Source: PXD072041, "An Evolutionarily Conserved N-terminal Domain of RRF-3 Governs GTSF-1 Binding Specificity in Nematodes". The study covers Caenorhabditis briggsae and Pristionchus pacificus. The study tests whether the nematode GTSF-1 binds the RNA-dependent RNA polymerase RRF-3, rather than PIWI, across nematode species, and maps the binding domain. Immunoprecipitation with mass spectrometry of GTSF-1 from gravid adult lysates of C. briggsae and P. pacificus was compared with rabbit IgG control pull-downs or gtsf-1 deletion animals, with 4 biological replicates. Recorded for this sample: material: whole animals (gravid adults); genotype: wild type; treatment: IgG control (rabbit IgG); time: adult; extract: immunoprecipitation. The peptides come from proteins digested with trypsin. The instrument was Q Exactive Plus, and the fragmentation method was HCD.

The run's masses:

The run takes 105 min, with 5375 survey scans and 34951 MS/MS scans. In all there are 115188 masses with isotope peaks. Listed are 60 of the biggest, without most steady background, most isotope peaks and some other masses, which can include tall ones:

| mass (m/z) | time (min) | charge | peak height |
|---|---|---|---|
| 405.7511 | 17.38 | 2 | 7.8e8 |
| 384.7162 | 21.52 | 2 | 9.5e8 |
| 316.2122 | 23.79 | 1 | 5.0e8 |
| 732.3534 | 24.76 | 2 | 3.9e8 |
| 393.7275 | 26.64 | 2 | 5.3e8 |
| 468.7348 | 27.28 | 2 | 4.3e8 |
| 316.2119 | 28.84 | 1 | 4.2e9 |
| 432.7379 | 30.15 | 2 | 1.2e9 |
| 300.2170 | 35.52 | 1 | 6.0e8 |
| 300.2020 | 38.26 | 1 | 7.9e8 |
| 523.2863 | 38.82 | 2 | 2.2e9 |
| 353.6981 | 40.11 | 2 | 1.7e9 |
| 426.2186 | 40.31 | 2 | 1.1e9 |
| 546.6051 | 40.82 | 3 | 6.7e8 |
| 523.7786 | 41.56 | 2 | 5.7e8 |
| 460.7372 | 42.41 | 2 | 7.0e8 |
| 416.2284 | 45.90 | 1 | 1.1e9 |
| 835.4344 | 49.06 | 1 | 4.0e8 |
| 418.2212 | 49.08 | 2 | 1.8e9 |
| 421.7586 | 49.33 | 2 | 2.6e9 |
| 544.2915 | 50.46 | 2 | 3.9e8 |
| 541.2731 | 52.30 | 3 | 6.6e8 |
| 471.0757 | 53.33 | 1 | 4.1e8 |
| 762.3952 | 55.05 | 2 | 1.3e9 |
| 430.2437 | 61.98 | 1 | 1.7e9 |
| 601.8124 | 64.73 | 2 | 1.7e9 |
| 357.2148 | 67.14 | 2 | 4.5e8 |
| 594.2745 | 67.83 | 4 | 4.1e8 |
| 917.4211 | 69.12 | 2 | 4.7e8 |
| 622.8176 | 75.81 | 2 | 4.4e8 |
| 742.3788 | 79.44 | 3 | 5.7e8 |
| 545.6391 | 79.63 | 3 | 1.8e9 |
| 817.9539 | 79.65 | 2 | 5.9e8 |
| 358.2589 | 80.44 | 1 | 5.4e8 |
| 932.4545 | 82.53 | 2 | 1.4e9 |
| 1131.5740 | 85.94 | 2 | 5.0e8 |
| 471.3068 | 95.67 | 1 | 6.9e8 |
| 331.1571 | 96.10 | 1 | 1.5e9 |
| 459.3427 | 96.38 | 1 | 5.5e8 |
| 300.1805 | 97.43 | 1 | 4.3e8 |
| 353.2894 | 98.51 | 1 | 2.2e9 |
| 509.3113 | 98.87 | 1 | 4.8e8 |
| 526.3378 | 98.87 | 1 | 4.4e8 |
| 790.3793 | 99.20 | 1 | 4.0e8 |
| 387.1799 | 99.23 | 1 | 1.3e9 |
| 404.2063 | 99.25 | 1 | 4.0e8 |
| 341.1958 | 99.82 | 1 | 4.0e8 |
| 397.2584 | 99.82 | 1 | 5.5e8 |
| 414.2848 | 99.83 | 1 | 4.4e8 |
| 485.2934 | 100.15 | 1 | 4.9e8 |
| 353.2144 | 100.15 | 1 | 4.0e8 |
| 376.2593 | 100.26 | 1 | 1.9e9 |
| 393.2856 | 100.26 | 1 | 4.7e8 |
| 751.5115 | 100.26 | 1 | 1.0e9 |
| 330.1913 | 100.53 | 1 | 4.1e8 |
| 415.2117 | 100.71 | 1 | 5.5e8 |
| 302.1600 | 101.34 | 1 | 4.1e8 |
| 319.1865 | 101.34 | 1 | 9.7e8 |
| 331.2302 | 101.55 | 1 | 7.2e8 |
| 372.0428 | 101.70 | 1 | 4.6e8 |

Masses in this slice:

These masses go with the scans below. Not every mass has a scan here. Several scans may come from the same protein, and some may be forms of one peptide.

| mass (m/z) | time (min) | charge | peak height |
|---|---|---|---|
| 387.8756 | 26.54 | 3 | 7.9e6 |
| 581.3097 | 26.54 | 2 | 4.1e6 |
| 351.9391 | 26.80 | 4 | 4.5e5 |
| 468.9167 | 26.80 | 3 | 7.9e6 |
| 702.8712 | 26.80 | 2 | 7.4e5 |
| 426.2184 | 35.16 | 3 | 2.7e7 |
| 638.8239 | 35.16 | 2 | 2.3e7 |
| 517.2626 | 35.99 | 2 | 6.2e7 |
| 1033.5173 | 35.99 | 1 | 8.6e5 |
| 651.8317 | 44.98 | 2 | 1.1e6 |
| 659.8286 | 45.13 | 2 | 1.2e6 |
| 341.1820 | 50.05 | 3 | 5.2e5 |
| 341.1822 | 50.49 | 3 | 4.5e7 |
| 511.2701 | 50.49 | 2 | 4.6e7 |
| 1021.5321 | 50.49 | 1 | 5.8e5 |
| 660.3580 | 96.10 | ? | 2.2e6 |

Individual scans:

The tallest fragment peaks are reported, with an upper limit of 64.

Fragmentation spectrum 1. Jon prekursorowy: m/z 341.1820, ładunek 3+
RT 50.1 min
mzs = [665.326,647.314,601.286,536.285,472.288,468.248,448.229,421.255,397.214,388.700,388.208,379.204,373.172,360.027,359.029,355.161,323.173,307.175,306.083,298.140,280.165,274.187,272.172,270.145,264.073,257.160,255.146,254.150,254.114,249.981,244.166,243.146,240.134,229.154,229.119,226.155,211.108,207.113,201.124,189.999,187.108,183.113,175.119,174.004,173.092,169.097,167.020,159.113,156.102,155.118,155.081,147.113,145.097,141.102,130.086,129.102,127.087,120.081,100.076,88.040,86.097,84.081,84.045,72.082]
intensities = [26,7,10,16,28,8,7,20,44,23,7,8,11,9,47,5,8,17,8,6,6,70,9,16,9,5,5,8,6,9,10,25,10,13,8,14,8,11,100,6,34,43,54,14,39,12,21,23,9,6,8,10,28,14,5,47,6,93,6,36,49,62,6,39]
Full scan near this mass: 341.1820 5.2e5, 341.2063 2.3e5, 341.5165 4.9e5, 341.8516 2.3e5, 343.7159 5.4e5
Top hit: DIKEDFVR (0.99)
What each peak is: 175.12 (y(1) +R), 274.19 (y(2) +V), 421.26 (y(3) +F), 536.29 (y(4) +D), 665.33 (y(5) +E), 397.21 (y(6)(2+) +K), 229.12 (b(2) +DI), 601.29 (b(5) +KED), 257.16 (y(2)-NH3), 647.31 (y(5)-H2O), 388.21 (y(6)-H2O(2+)), 388.70 (y(6)-NH3(2+)), 211.11 (b(2)-H2O), 468.25 (b(4)-H2O), 88.04 (a(1)), 201.12 (a(2)), 355.16 (internal-KED-H2O), 373.17 (internal-KED), 72.08 (imm V), 84.05 (imm E-H2O), 84.08 (imm K-NH3), 86.10 (imm L/I), 120.08 (imm F)

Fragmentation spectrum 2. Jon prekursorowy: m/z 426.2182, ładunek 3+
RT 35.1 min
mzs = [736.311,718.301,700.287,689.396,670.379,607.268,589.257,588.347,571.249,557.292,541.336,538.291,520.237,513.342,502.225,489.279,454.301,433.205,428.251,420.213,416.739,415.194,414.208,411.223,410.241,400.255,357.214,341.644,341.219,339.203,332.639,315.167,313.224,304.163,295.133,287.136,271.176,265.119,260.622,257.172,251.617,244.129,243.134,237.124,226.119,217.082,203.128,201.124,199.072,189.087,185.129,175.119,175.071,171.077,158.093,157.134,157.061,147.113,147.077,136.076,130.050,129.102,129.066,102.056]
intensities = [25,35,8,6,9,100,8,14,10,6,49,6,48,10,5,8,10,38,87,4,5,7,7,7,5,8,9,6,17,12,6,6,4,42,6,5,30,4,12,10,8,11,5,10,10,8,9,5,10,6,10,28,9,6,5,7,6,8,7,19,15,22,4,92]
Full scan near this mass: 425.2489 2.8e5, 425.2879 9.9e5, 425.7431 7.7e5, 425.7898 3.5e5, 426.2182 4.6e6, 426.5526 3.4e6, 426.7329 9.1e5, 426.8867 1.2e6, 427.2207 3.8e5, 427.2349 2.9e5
Top hit: DKLAIESSEER (0.99)
What each peak is: 175.12 (y(1) +R), 304.16 (y(2) +E), 433.21 (y(3) +E), 520.24 (y(4) +S), 260.62 (y(4)(2+)), 607.27 (y(5) +S), 736.31 (y(6) +E), 244.13 (b(2) +DK), 357.21 (b(3) +L), 428.25 (b(4) +A), 541.34 (b(5) +I), 670.38 (b(6) +E), 158.09 (y(1)-NH3), 287.14 (y(2)-NH3), 415.19 (y(3)-H2O), 502.23 (y(4)-H2O), 251.62 (y(4)-H2O(2+)), 589.26 (y(5)-H2O), 295.13 (y(5)-H2O(2+)), 718.30 (y(6)-H2O), 226.12 (b(2)-H2O), 339.20 (b(3)-H2O), 410.24 (b(4)-H2O), 411.22 (b(4)-NH3), 414.21 (b(8)-NH3(2+)), 400.26 (a(4)), 513.34 (a(5)), 420.21 (precursor-H2O(3+)), 147.08 (internal-SS-CO), 157.06 (internal-SS-H2O), 157.13 (internal-LA-CO), 175.07 (internal-SS), 185.13 (internal-LA), 189.09 (internal-ES-CO), 199.07 (internal-ES-H2O), 217.08 (internal-ES), 243.13 (internal-IE), 313.22 (internal-KLA), 102.06 (imm E)

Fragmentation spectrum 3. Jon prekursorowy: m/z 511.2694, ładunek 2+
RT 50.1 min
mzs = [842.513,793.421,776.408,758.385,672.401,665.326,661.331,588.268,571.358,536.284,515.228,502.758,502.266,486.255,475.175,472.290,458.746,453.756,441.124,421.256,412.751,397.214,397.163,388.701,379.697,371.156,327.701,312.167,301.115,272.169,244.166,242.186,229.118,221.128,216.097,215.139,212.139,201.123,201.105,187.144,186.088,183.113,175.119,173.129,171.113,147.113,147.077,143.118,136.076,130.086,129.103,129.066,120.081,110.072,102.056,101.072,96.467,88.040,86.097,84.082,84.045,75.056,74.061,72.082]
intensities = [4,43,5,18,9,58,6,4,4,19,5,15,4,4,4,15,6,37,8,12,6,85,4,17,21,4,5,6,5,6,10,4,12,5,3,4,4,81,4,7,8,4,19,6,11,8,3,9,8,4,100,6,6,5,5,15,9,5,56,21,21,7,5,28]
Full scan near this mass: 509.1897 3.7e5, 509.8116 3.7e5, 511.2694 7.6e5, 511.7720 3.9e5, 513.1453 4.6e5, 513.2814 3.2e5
Same neutral mass as scan 1, in a different charge state and at about the same time. Recurring here: scan 1's b(2), y(1), y(3), y(4), y(5) and y(6)(2+).
Top hit: DIKEDFVR (0.99)
What each peak is: 175.12 (y(1) +R), 421.26 (y(3) +FV), 536.28 (y(4) +D), 665.33 (y(5) +E), 793.42 (y(6) +K), 397.21 (y(6)(2+)), 453.76 (y(7)(2+) +I), 229.12 (b(2) +DI), 486.26 (b(4) +KE), 388.70 (y(6)-NH3(2+)), 88.04 (a(1)), 201.12 (a(2)), 502.27 (precursor-H2O(2+)), 502.76 (precursor-NH3(2+)), 242.19 (internal-IK), 72.08 (imm V), 84.05 (imm E-H2O), 84.08 (imm K-NH3), 86.10 (imm L/I), 102.06 (imm E), 120.08 (imm F)

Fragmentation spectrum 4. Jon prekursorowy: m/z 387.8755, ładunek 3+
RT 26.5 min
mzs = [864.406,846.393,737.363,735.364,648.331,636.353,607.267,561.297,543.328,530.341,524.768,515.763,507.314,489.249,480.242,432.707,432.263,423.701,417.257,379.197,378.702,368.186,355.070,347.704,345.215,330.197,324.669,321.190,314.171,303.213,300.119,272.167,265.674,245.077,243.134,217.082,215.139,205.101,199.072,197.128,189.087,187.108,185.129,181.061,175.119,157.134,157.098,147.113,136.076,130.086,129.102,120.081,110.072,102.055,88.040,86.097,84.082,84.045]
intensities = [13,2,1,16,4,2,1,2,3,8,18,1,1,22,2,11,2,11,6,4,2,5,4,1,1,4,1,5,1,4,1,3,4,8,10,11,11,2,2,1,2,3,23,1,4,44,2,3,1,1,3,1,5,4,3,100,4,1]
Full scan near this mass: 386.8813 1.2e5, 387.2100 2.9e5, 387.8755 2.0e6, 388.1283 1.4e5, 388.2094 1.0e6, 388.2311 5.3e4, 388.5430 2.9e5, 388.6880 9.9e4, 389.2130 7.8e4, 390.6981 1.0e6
Top hit: LAIESSEERK (0.99)
What each peak is: 147.11 (y(1) +K), 303.21 (y(2) +R), 561.30 (y(4) +EE), 648.33 (y(5) +S), 324.67 (y(5)(2+)), 735.36 (y(6) +S), 368.19 (y(6)(2+)), 864.41 (y(7) +E), 432.71 (y(7)(2+)), 489.25 (y(8)(2+) +I), 524.77 (y(9)(2+) +A), 185.13 (b(2) +LA), 129.10 (y(1)-H2O), 130.09 (y(1)-NH3), 846.39 (y(7)-H2O), 423.70 (y(7)-H2O(2+)), 480.24 (y(8)-H2O(2+)), 515.76 (y(9)-H2O(2+)), 157.13 (a(2)), 189.09 (internal-ES-CO), 199.07 (internal-ES-H2O), 215.14 (internal-IE-CO), 217.08 (internal-ES), 243.13 (internal-IE), 314.17 (internal-AIE), 84.05 (imm E-H2O), 84.08 (imm K-NH3), 86.10 (imm L/I), 102.06 (imm E)

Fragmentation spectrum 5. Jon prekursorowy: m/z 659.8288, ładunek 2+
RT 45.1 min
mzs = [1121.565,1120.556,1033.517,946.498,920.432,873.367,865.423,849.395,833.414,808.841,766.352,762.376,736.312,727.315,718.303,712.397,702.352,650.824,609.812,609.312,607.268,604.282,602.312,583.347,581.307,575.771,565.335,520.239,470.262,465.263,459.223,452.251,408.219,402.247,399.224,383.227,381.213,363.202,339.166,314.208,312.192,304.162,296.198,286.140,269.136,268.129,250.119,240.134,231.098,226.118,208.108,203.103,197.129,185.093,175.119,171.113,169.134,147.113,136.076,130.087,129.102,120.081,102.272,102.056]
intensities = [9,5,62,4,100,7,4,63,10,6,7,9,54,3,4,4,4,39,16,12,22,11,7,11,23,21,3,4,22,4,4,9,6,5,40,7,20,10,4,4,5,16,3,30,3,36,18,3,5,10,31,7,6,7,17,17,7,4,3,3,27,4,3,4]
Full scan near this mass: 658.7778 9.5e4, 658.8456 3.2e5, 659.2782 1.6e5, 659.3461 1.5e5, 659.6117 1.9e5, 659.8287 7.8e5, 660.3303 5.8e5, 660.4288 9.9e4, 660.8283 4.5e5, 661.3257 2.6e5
Against scan 2, this peptide measures about 42.01 Da heavier. Recurring here: that scan's y(1), y(2), y(4), y(5) and y(6). Shifted by that mass: that scan's b(2) to 286.14, b(3) to 399.22, b(4) to 470.26, b(5) to 583.35.
Top hit: (ac)-DKLAIESSEER (0.85)
What each peak is: 175.12 (y(1) +R), 304.16 (y(2) +E), 520.24 (y(4) +SE), 607.27 (y(5) +S), 736.31 (y(6) +E), 849.40 (y(7) +I), 920.43 (y(8) +A), 1033.52 (y(9) +L), 581.31 (y(10)(2+) +K), 286.14 (b(2) +(ac)-DK), 399.22 (b(3) +L), 470.26 (b(4) +A), 583.35 (b(5) +I), 718.30 (y(6)-H2O), 268.13 (b(2)-H2O), 381.21 (b(3)-H2O), 452.25 (b(4)-H2O), 565.34 (b(5)-H2O), 650.82 (precursor-H2O(2+)), 102.06 (imm E)

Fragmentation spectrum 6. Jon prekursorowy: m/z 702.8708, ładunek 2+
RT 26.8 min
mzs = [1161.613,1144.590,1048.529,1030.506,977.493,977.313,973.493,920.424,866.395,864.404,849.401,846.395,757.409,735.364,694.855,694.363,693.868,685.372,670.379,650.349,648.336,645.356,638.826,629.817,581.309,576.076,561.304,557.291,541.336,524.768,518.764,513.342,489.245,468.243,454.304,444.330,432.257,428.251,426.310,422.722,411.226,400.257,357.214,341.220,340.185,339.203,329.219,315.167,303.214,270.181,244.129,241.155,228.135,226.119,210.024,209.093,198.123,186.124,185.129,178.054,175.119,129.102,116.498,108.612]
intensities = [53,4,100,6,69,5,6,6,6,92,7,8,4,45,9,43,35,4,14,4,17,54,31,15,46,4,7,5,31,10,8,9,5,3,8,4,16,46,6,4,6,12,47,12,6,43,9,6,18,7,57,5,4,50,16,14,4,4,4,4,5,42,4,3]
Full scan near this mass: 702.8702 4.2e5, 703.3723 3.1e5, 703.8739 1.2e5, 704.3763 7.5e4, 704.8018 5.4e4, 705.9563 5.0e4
Compared with scan 2, the neutral mass is about 128.09 Da heavier. The peaks in common include that scan's b(2), b(3), b(4), b(5) and b(6). Shifted by that mass: scan 2's y(1) to 303.21 (y(2) here), y(2) to 432.26 (y(3) here), y(3) to 561.30 (y(4) here), y(4) to 648.34 (y(5) here), y(5) to 735.36 (y(6) here).
Top hit: DKLAIESSEERK (0.99)
What each peak is: 303.21 (y(2) +RK), 432.26 (y(3) +E), 561.30 (y(4) +E), 648.34 (y(5) +S), 735.36 (y(6) +S), 864.40 (y(7) +E), 977.49 (y(8) +I), 489.25 (y(8)(2+)), 1048.53 (y(9) +A), 524.77 (y(9)(2+)), 1161.61 (y(10) +L), 581.31 (y(10)(2+)), 645.36 (y(11)(2+) +K), 244.13 (b(2) +DK), 357.21 (b(3) +L), 428.25 (b(4) +A), 541.34 (b(5) +I), 670.38 (b(6) +E), 757.41 (b(7) +S), 422.72 (b(8)(2+) +S), 973.49 (b(9) +E), 629.82 (b(11)(2+) +ER), 129.10 (y(1)-H2O), 846.40 (y(7)-H2O), 1144.59 (y(10)-NH3), 226.12 (b(2)-H2O), 339.20 (b(3)-H2O), 340.19 (b(3)-NH3), 411.23 (b(4)-NH3), 329.22 (a(3)), 400.26 (a(4)), 513.34 (a(5)), 693.87 (precursor-H2O(2+)), 694.36 (precursor-NH3(2+)), 185.13 (internal-LA), 426.31 (internal-KLAI)

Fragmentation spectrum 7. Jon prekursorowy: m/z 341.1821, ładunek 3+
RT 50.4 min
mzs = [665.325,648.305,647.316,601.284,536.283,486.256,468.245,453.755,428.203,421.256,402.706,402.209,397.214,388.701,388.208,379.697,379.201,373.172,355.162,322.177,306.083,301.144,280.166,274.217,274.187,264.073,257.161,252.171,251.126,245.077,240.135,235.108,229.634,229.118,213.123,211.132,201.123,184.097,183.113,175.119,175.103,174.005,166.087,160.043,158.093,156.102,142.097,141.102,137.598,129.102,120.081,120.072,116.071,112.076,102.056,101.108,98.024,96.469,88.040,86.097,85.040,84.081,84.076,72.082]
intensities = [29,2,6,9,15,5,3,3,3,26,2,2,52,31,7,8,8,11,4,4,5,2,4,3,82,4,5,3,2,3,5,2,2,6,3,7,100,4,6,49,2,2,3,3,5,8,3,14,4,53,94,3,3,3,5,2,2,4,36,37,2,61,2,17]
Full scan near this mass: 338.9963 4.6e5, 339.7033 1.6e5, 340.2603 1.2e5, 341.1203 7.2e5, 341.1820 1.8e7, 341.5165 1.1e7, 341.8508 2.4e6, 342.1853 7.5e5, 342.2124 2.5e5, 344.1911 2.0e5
Same neutral mass as scan 3, in a different charge state and at about the same time. Recurring here: scan 3's b(2), b(4), y(1), y(3), y(4), y(5), y(6)(2+) and y(7)(2+).
Top hit: DIKEDFVR (0.99)
What each peak is: 175.12 (y(1) +R), 274.19 (y(2) +V), 137.60 (y(2)(2+)), 421.26 (y(3) +F), 211.13 (y(3)(2+)), 536.28 (y(4) +D), 665.33 (y(5) +E), 397.21 (y(6)(2+) +K), 453.76 (y(7)(2+) +I), 229.12 (b(2) +DI), 486.26 (b(4) +KE), 601.28 (b(5) +D), 301.14 (b(5)(2+)), 158.09 (y(1)-NH3), 257.16 (y(2)-NH3), 647.32 (y(5)-H2O), 648.31 (y(5)-NH3), 388.21 (y(6)-H2O(2+)), 388.70 (y(6)-NH3(2+)), 468.25 (b(4)-H2O), 88.04 (a(1)), 201.12 (a(2)), 245.08 (internal-ED), 355.16 (internal-KED-H2O), 373.17 (internal-KED), 72.08 (imm V), 84.08 (imm K-NH3), 86.10 (imm L/I), 101.11 (imm K), 102.06 (imm E), 120.08 (imm F)

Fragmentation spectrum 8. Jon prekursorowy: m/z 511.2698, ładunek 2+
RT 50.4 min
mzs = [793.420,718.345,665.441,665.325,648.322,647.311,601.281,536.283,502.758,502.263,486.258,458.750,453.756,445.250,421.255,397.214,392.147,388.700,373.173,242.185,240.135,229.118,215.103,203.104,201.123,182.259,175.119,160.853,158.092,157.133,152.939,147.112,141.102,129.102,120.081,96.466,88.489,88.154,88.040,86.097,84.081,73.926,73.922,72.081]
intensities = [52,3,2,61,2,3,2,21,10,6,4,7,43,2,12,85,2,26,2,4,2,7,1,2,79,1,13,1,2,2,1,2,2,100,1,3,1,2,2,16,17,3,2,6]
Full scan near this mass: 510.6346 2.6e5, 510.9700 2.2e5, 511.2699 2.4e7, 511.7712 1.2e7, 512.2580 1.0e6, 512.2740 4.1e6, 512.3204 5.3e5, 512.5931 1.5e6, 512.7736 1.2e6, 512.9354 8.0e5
Same neutral mass as scan 7, at another charge and at about the same time. Shared peaks include scan 7's b(4), b(5), y(1), y(3), y(4), y(5), y(6)(2+) and y(7)(2+).
Top hit: DIKEDFVR (0.99)
What each peak is: 175.12 (y(1) +R), 421.26 (y(3) +FV), 536.28 (y(4) +D), 665.33 (y(5) +E), 793.42 (y(6) +K), 397.21 (y(6)(2+)), 453.76 (y(7)(2+) +I), 229.12 (b(2) +DI), 486.26 (b(4) +KE), 601.28 (b(5) +D), 158.09 (y(1)-NH3), 647.31 (y(5)-H2O), 388.70 (y(6)-NH3(2+)), 88.04 (a(1)), 201.12 (a(2)), 502.26 (precursor-H2O(2+)), 502.76 (precursor-NH3(2+)), 242.19 (internal-IK), 373.17 (internal-KED), 392.15 (internal-EDF), 72.08 (imm V), 84.08 (imm K-NH3), 86.10 (imm L/I), 120.08 (imm F)

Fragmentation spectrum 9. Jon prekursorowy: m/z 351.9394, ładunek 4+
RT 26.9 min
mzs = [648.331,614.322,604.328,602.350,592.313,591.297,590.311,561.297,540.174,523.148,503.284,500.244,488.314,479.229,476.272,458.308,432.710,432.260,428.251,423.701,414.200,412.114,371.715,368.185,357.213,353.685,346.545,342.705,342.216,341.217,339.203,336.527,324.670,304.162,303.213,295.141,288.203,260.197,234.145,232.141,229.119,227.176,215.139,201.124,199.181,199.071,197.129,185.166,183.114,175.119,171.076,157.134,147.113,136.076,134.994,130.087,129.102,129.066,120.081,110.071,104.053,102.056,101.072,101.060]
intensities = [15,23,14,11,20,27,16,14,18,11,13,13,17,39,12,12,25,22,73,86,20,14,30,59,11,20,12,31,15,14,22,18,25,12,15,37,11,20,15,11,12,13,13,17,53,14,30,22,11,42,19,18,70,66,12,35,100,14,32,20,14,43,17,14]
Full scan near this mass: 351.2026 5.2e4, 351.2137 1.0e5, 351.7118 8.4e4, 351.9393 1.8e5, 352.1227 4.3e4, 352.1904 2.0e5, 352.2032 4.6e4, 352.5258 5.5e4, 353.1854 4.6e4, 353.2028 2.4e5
The same neutral mass as scan 6, at another charge and at about the same time. Shared peaks include scan 6's b(3), b(4), y(2), y(3), y(4) and y(5).
Top hit: DKLAIESSEERK (0.99)
What each peak is: 147.11 (y(1) +K), 303.21 (y(2) +R), 432.26 (y(3) +E), 561.30 (y(4) +E), 648.33 (y(5) +S), 324.67 (y(5)(2+)), 368.19 (y(6)(2+) +S), 432.71 (y(7)(2+) +E), 357.21 (b(3) +DKL), 428.25 (b(4) +A), 129.10 (y(1)-H2O), 130.09 (y(1)-NH3), 423.70 (y(7)-H2O(2+)), 339.20 (b(3)-H2O), 102.06 (imm E)

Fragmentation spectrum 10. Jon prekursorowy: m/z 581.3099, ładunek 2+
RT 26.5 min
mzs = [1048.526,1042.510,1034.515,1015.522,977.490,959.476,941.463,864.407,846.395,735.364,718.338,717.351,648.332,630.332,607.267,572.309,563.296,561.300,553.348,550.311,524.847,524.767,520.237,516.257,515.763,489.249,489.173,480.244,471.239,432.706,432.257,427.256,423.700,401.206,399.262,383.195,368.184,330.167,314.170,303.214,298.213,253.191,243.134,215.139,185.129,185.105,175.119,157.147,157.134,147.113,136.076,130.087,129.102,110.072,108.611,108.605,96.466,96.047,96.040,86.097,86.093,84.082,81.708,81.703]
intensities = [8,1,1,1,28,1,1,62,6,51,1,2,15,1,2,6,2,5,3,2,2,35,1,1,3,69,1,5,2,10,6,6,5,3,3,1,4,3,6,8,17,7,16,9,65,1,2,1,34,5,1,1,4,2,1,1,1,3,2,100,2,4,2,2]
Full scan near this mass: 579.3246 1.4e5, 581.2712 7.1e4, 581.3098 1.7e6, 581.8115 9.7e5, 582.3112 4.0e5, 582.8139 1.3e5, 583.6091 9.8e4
The same neutral mass as scan 4, at another charge and at about the same time. The peaks in common include that scan's y(4), y(5), y(6), y(6)(2+), y(7), y(7)(2+), y(8)(2+) and y(9)(2+).
Top hit: LAIESSEERK (0.99)
What each peak is: 147.11 (y(1) +K), 303.21 (y(2) +R), 432.26 (y(3) +E), 561.30 (y(4) +E), 648.33 (y(5) +S), 735.36 (y(6) +S), 368.18 (y(6)(2+)), 864.41 (y(7) +E), 432.71 (y(7)(2+)), 977.49 (y(8) +I), 489.25 (y(8)(2+)), 1048.53 (y(9) +A), 524.77 (y(9)(2+)), 185.13 (b(2) +LA), 298.21 (b(3) +I), 427.26 (b(4) +E), 129.10 (y(1)-H2O), 130.09 (y(1)-NH3), 717.35 (y(6)-H2O), 718.34 (y(6)-NH3), 846.40 (y(7)-H2O), 423.70 (y(7)-H2O(2+)), 959.48 (y(8)-H2O), 480.24 (y(8)-H2O(2+)), 515.76 (y(9)-H2O(2+)), 516.26 (y(9)-NH3(2+)), 157.13 (a(2)), 399.26 (a(4)), 572.31 (precursor-H2O(2+)), 215.14 (internal-IE-CO), 243.13 (internal-IE), 314.17 (internal-AIE), 330.17 (internal-IES), 401.21 (internal-AIES), 84.08 (imm K-NH3), 86.10 (imm L/I)

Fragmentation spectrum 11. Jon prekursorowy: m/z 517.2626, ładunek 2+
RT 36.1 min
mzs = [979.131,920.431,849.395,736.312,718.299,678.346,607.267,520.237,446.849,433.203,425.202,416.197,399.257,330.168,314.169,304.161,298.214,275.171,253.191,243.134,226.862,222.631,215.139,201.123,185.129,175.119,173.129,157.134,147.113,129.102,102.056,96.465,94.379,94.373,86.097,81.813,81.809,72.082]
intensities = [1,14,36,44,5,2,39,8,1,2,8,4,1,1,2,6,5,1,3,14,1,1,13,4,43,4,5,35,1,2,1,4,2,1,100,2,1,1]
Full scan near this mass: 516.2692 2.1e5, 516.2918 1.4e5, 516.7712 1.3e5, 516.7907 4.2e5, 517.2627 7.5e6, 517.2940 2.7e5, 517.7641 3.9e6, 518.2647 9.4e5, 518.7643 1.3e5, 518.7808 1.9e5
Against scan 4, the neutral mass is about 128.09 Da lighter. Recurring here: scan 4's b(2). Moved by the same mass: that scan's y(2) to 175.12 (y(1) here), y(4) to 433.20 (y(3) here), y(5) to 520.24 (y(4) here), y(6) to 607.27 (y(5) here), y(7) to 736.31 (y(6) here).
Top hit: LAIESSEER (0.99)
What each peak is: 175.12 (y(1) +R), 304.16 (y(2) +E), 433.20 (y(3) +E), 520.24 (y(4) +S), 607.27 (y(5) +S), 736.31 (y(6) +E), 849.40 (y(7) +I), 425.20 (y(7)(2+)), 920.43 (y(8) +A), 185.13 (b(2) +LA), 298.21 (b(3) +I), 718.30 (y(6)-H2O), 416.20 (y(7)-H2O(2+)), 157.13 (a(2)), 215.14 (internal-IE-CO), 243.13 (internal-IE), 314.17 (internal-AIE), 330.17 (internal-IES), 86.10 (imm L/I), 102.06 (imm E)

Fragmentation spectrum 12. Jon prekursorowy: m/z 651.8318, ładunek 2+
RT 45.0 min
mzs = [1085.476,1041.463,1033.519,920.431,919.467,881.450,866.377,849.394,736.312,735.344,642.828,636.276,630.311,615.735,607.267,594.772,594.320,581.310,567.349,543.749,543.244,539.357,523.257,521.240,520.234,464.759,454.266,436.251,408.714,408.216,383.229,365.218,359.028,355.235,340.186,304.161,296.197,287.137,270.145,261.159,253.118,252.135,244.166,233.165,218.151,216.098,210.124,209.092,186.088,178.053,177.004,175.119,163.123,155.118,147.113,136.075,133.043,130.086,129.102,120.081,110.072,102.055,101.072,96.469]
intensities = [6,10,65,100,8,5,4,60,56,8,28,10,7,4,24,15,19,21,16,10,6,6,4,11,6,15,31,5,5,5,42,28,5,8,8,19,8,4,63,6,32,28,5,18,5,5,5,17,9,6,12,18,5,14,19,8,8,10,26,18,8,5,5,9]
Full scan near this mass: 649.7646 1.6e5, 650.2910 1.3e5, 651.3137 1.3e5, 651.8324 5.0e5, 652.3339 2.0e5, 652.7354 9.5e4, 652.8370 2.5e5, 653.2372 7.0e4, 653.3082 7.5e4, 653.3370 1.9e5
Compared with scan 2, this peptide measures about 26.02 Da heavier. The peaks in common include that scan's y(1), y(2), y(4), y(5) and y(6). Shifted by that mass: scan 2's b(2) to 270.15, b(3) to 383.23, b(4) to 454.27, b(5) to 567.35.
Top hit: (+26)-DKLAIESSEER (0.90)
What each peak is: 175.12 (y(1) +R), 304.16 (y(2) +E), 520.23 (y(4) +SE), 607.27 (y(5) +S), 736.31 (y(6) +E), 849.39 (y(7) +I), 920.43 (y(8) +A), 1033.52 (y(9) +L), 581.31 (y(10)(2+) +K), 270.15 (b(2) +(+26)-DK), 383.23 (b(3) +L), 454.27 (b(4) +A), 567.35 (b(5) +I), 287.14 (y(2)-NH3), 252.14 (b(2)-H2O), 253.12 (b(2)-NH3), 365.22 (b(3)-H2O), 436.25 (b(4)-H2O), 340.19 (b(6)-NH3(2+)), 355.24 (a(3)), 539.36 (a(5)), 642.83 (precursor-H2O(2+)), 102.06 (imm E)

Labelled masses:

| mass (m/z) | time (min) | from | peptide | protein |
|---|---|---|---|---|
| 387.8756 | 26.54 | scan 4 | LAIESSEERK | Vit-6 (A0A2A6BXK3) |
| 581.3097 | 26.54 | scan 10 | LAIESSEERK | Vit-6 (A0A2A6BXK3) |
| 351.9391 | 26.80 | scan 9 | DKLAIESSEERK | Vit-6 (A0A2A6BXK3) |
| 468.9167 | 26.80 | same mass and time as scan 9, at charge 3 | DKLAIESSEERK | Vit-6 (A0A2A6BXK3) |
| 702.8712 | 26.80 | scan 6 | DKLAIESSEERK | Vit-6 (A0A2A6BXK3) |
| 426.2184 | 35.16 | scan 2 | DKLAIESSEER | Vit-6 (A0A2A6BXK3) |
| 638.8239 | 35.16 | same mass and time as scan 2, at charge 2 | DKLAIESSEER | Vit-6 (A0A2A6BXK3) |
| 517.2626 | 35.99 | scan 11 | LAIESSEER | Vit-6 (A0A2A6BXK3) |
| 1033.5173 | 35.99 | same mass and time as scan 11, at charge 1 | LAIESSEER | Vit-6 (A0A2A6BXK3) |
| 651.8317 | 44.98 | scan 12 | (+26)-DKLAIESSEER | Vit-6 (A0A2A6BXK3) |
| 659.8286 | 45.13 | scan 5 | (ac)-DKLAIESSEER | Vit-6 (A0A2A6BXK3) |
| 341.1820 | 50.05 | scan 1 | DIKEDFVR | Vit-6 (A0A2A6BXK3) |
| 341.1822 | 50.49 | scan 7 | DIKEDFVR | Vit-6 (A0A2A6BXK3) |
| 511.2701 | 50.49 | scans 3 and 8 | DIKEDFVR | Vit-6 (A0A2A6BXK3) |
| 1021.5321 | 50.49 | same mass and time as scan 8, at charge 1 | DIKEDFVR | Vit-6 (A0A2A6BXK3) |
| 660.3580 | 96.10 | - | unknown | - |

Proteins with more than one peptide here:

- Scans 1, 2, 3, 4, 5, 6, 7, 8, 9, 10, 11 and 12: 5 peptides of Vit-6 (WBGene00278499, A0A2A6BXK3, Pristionchus pacificus). These scans cover residues 526-537 and 541-548 of its 1720 residues.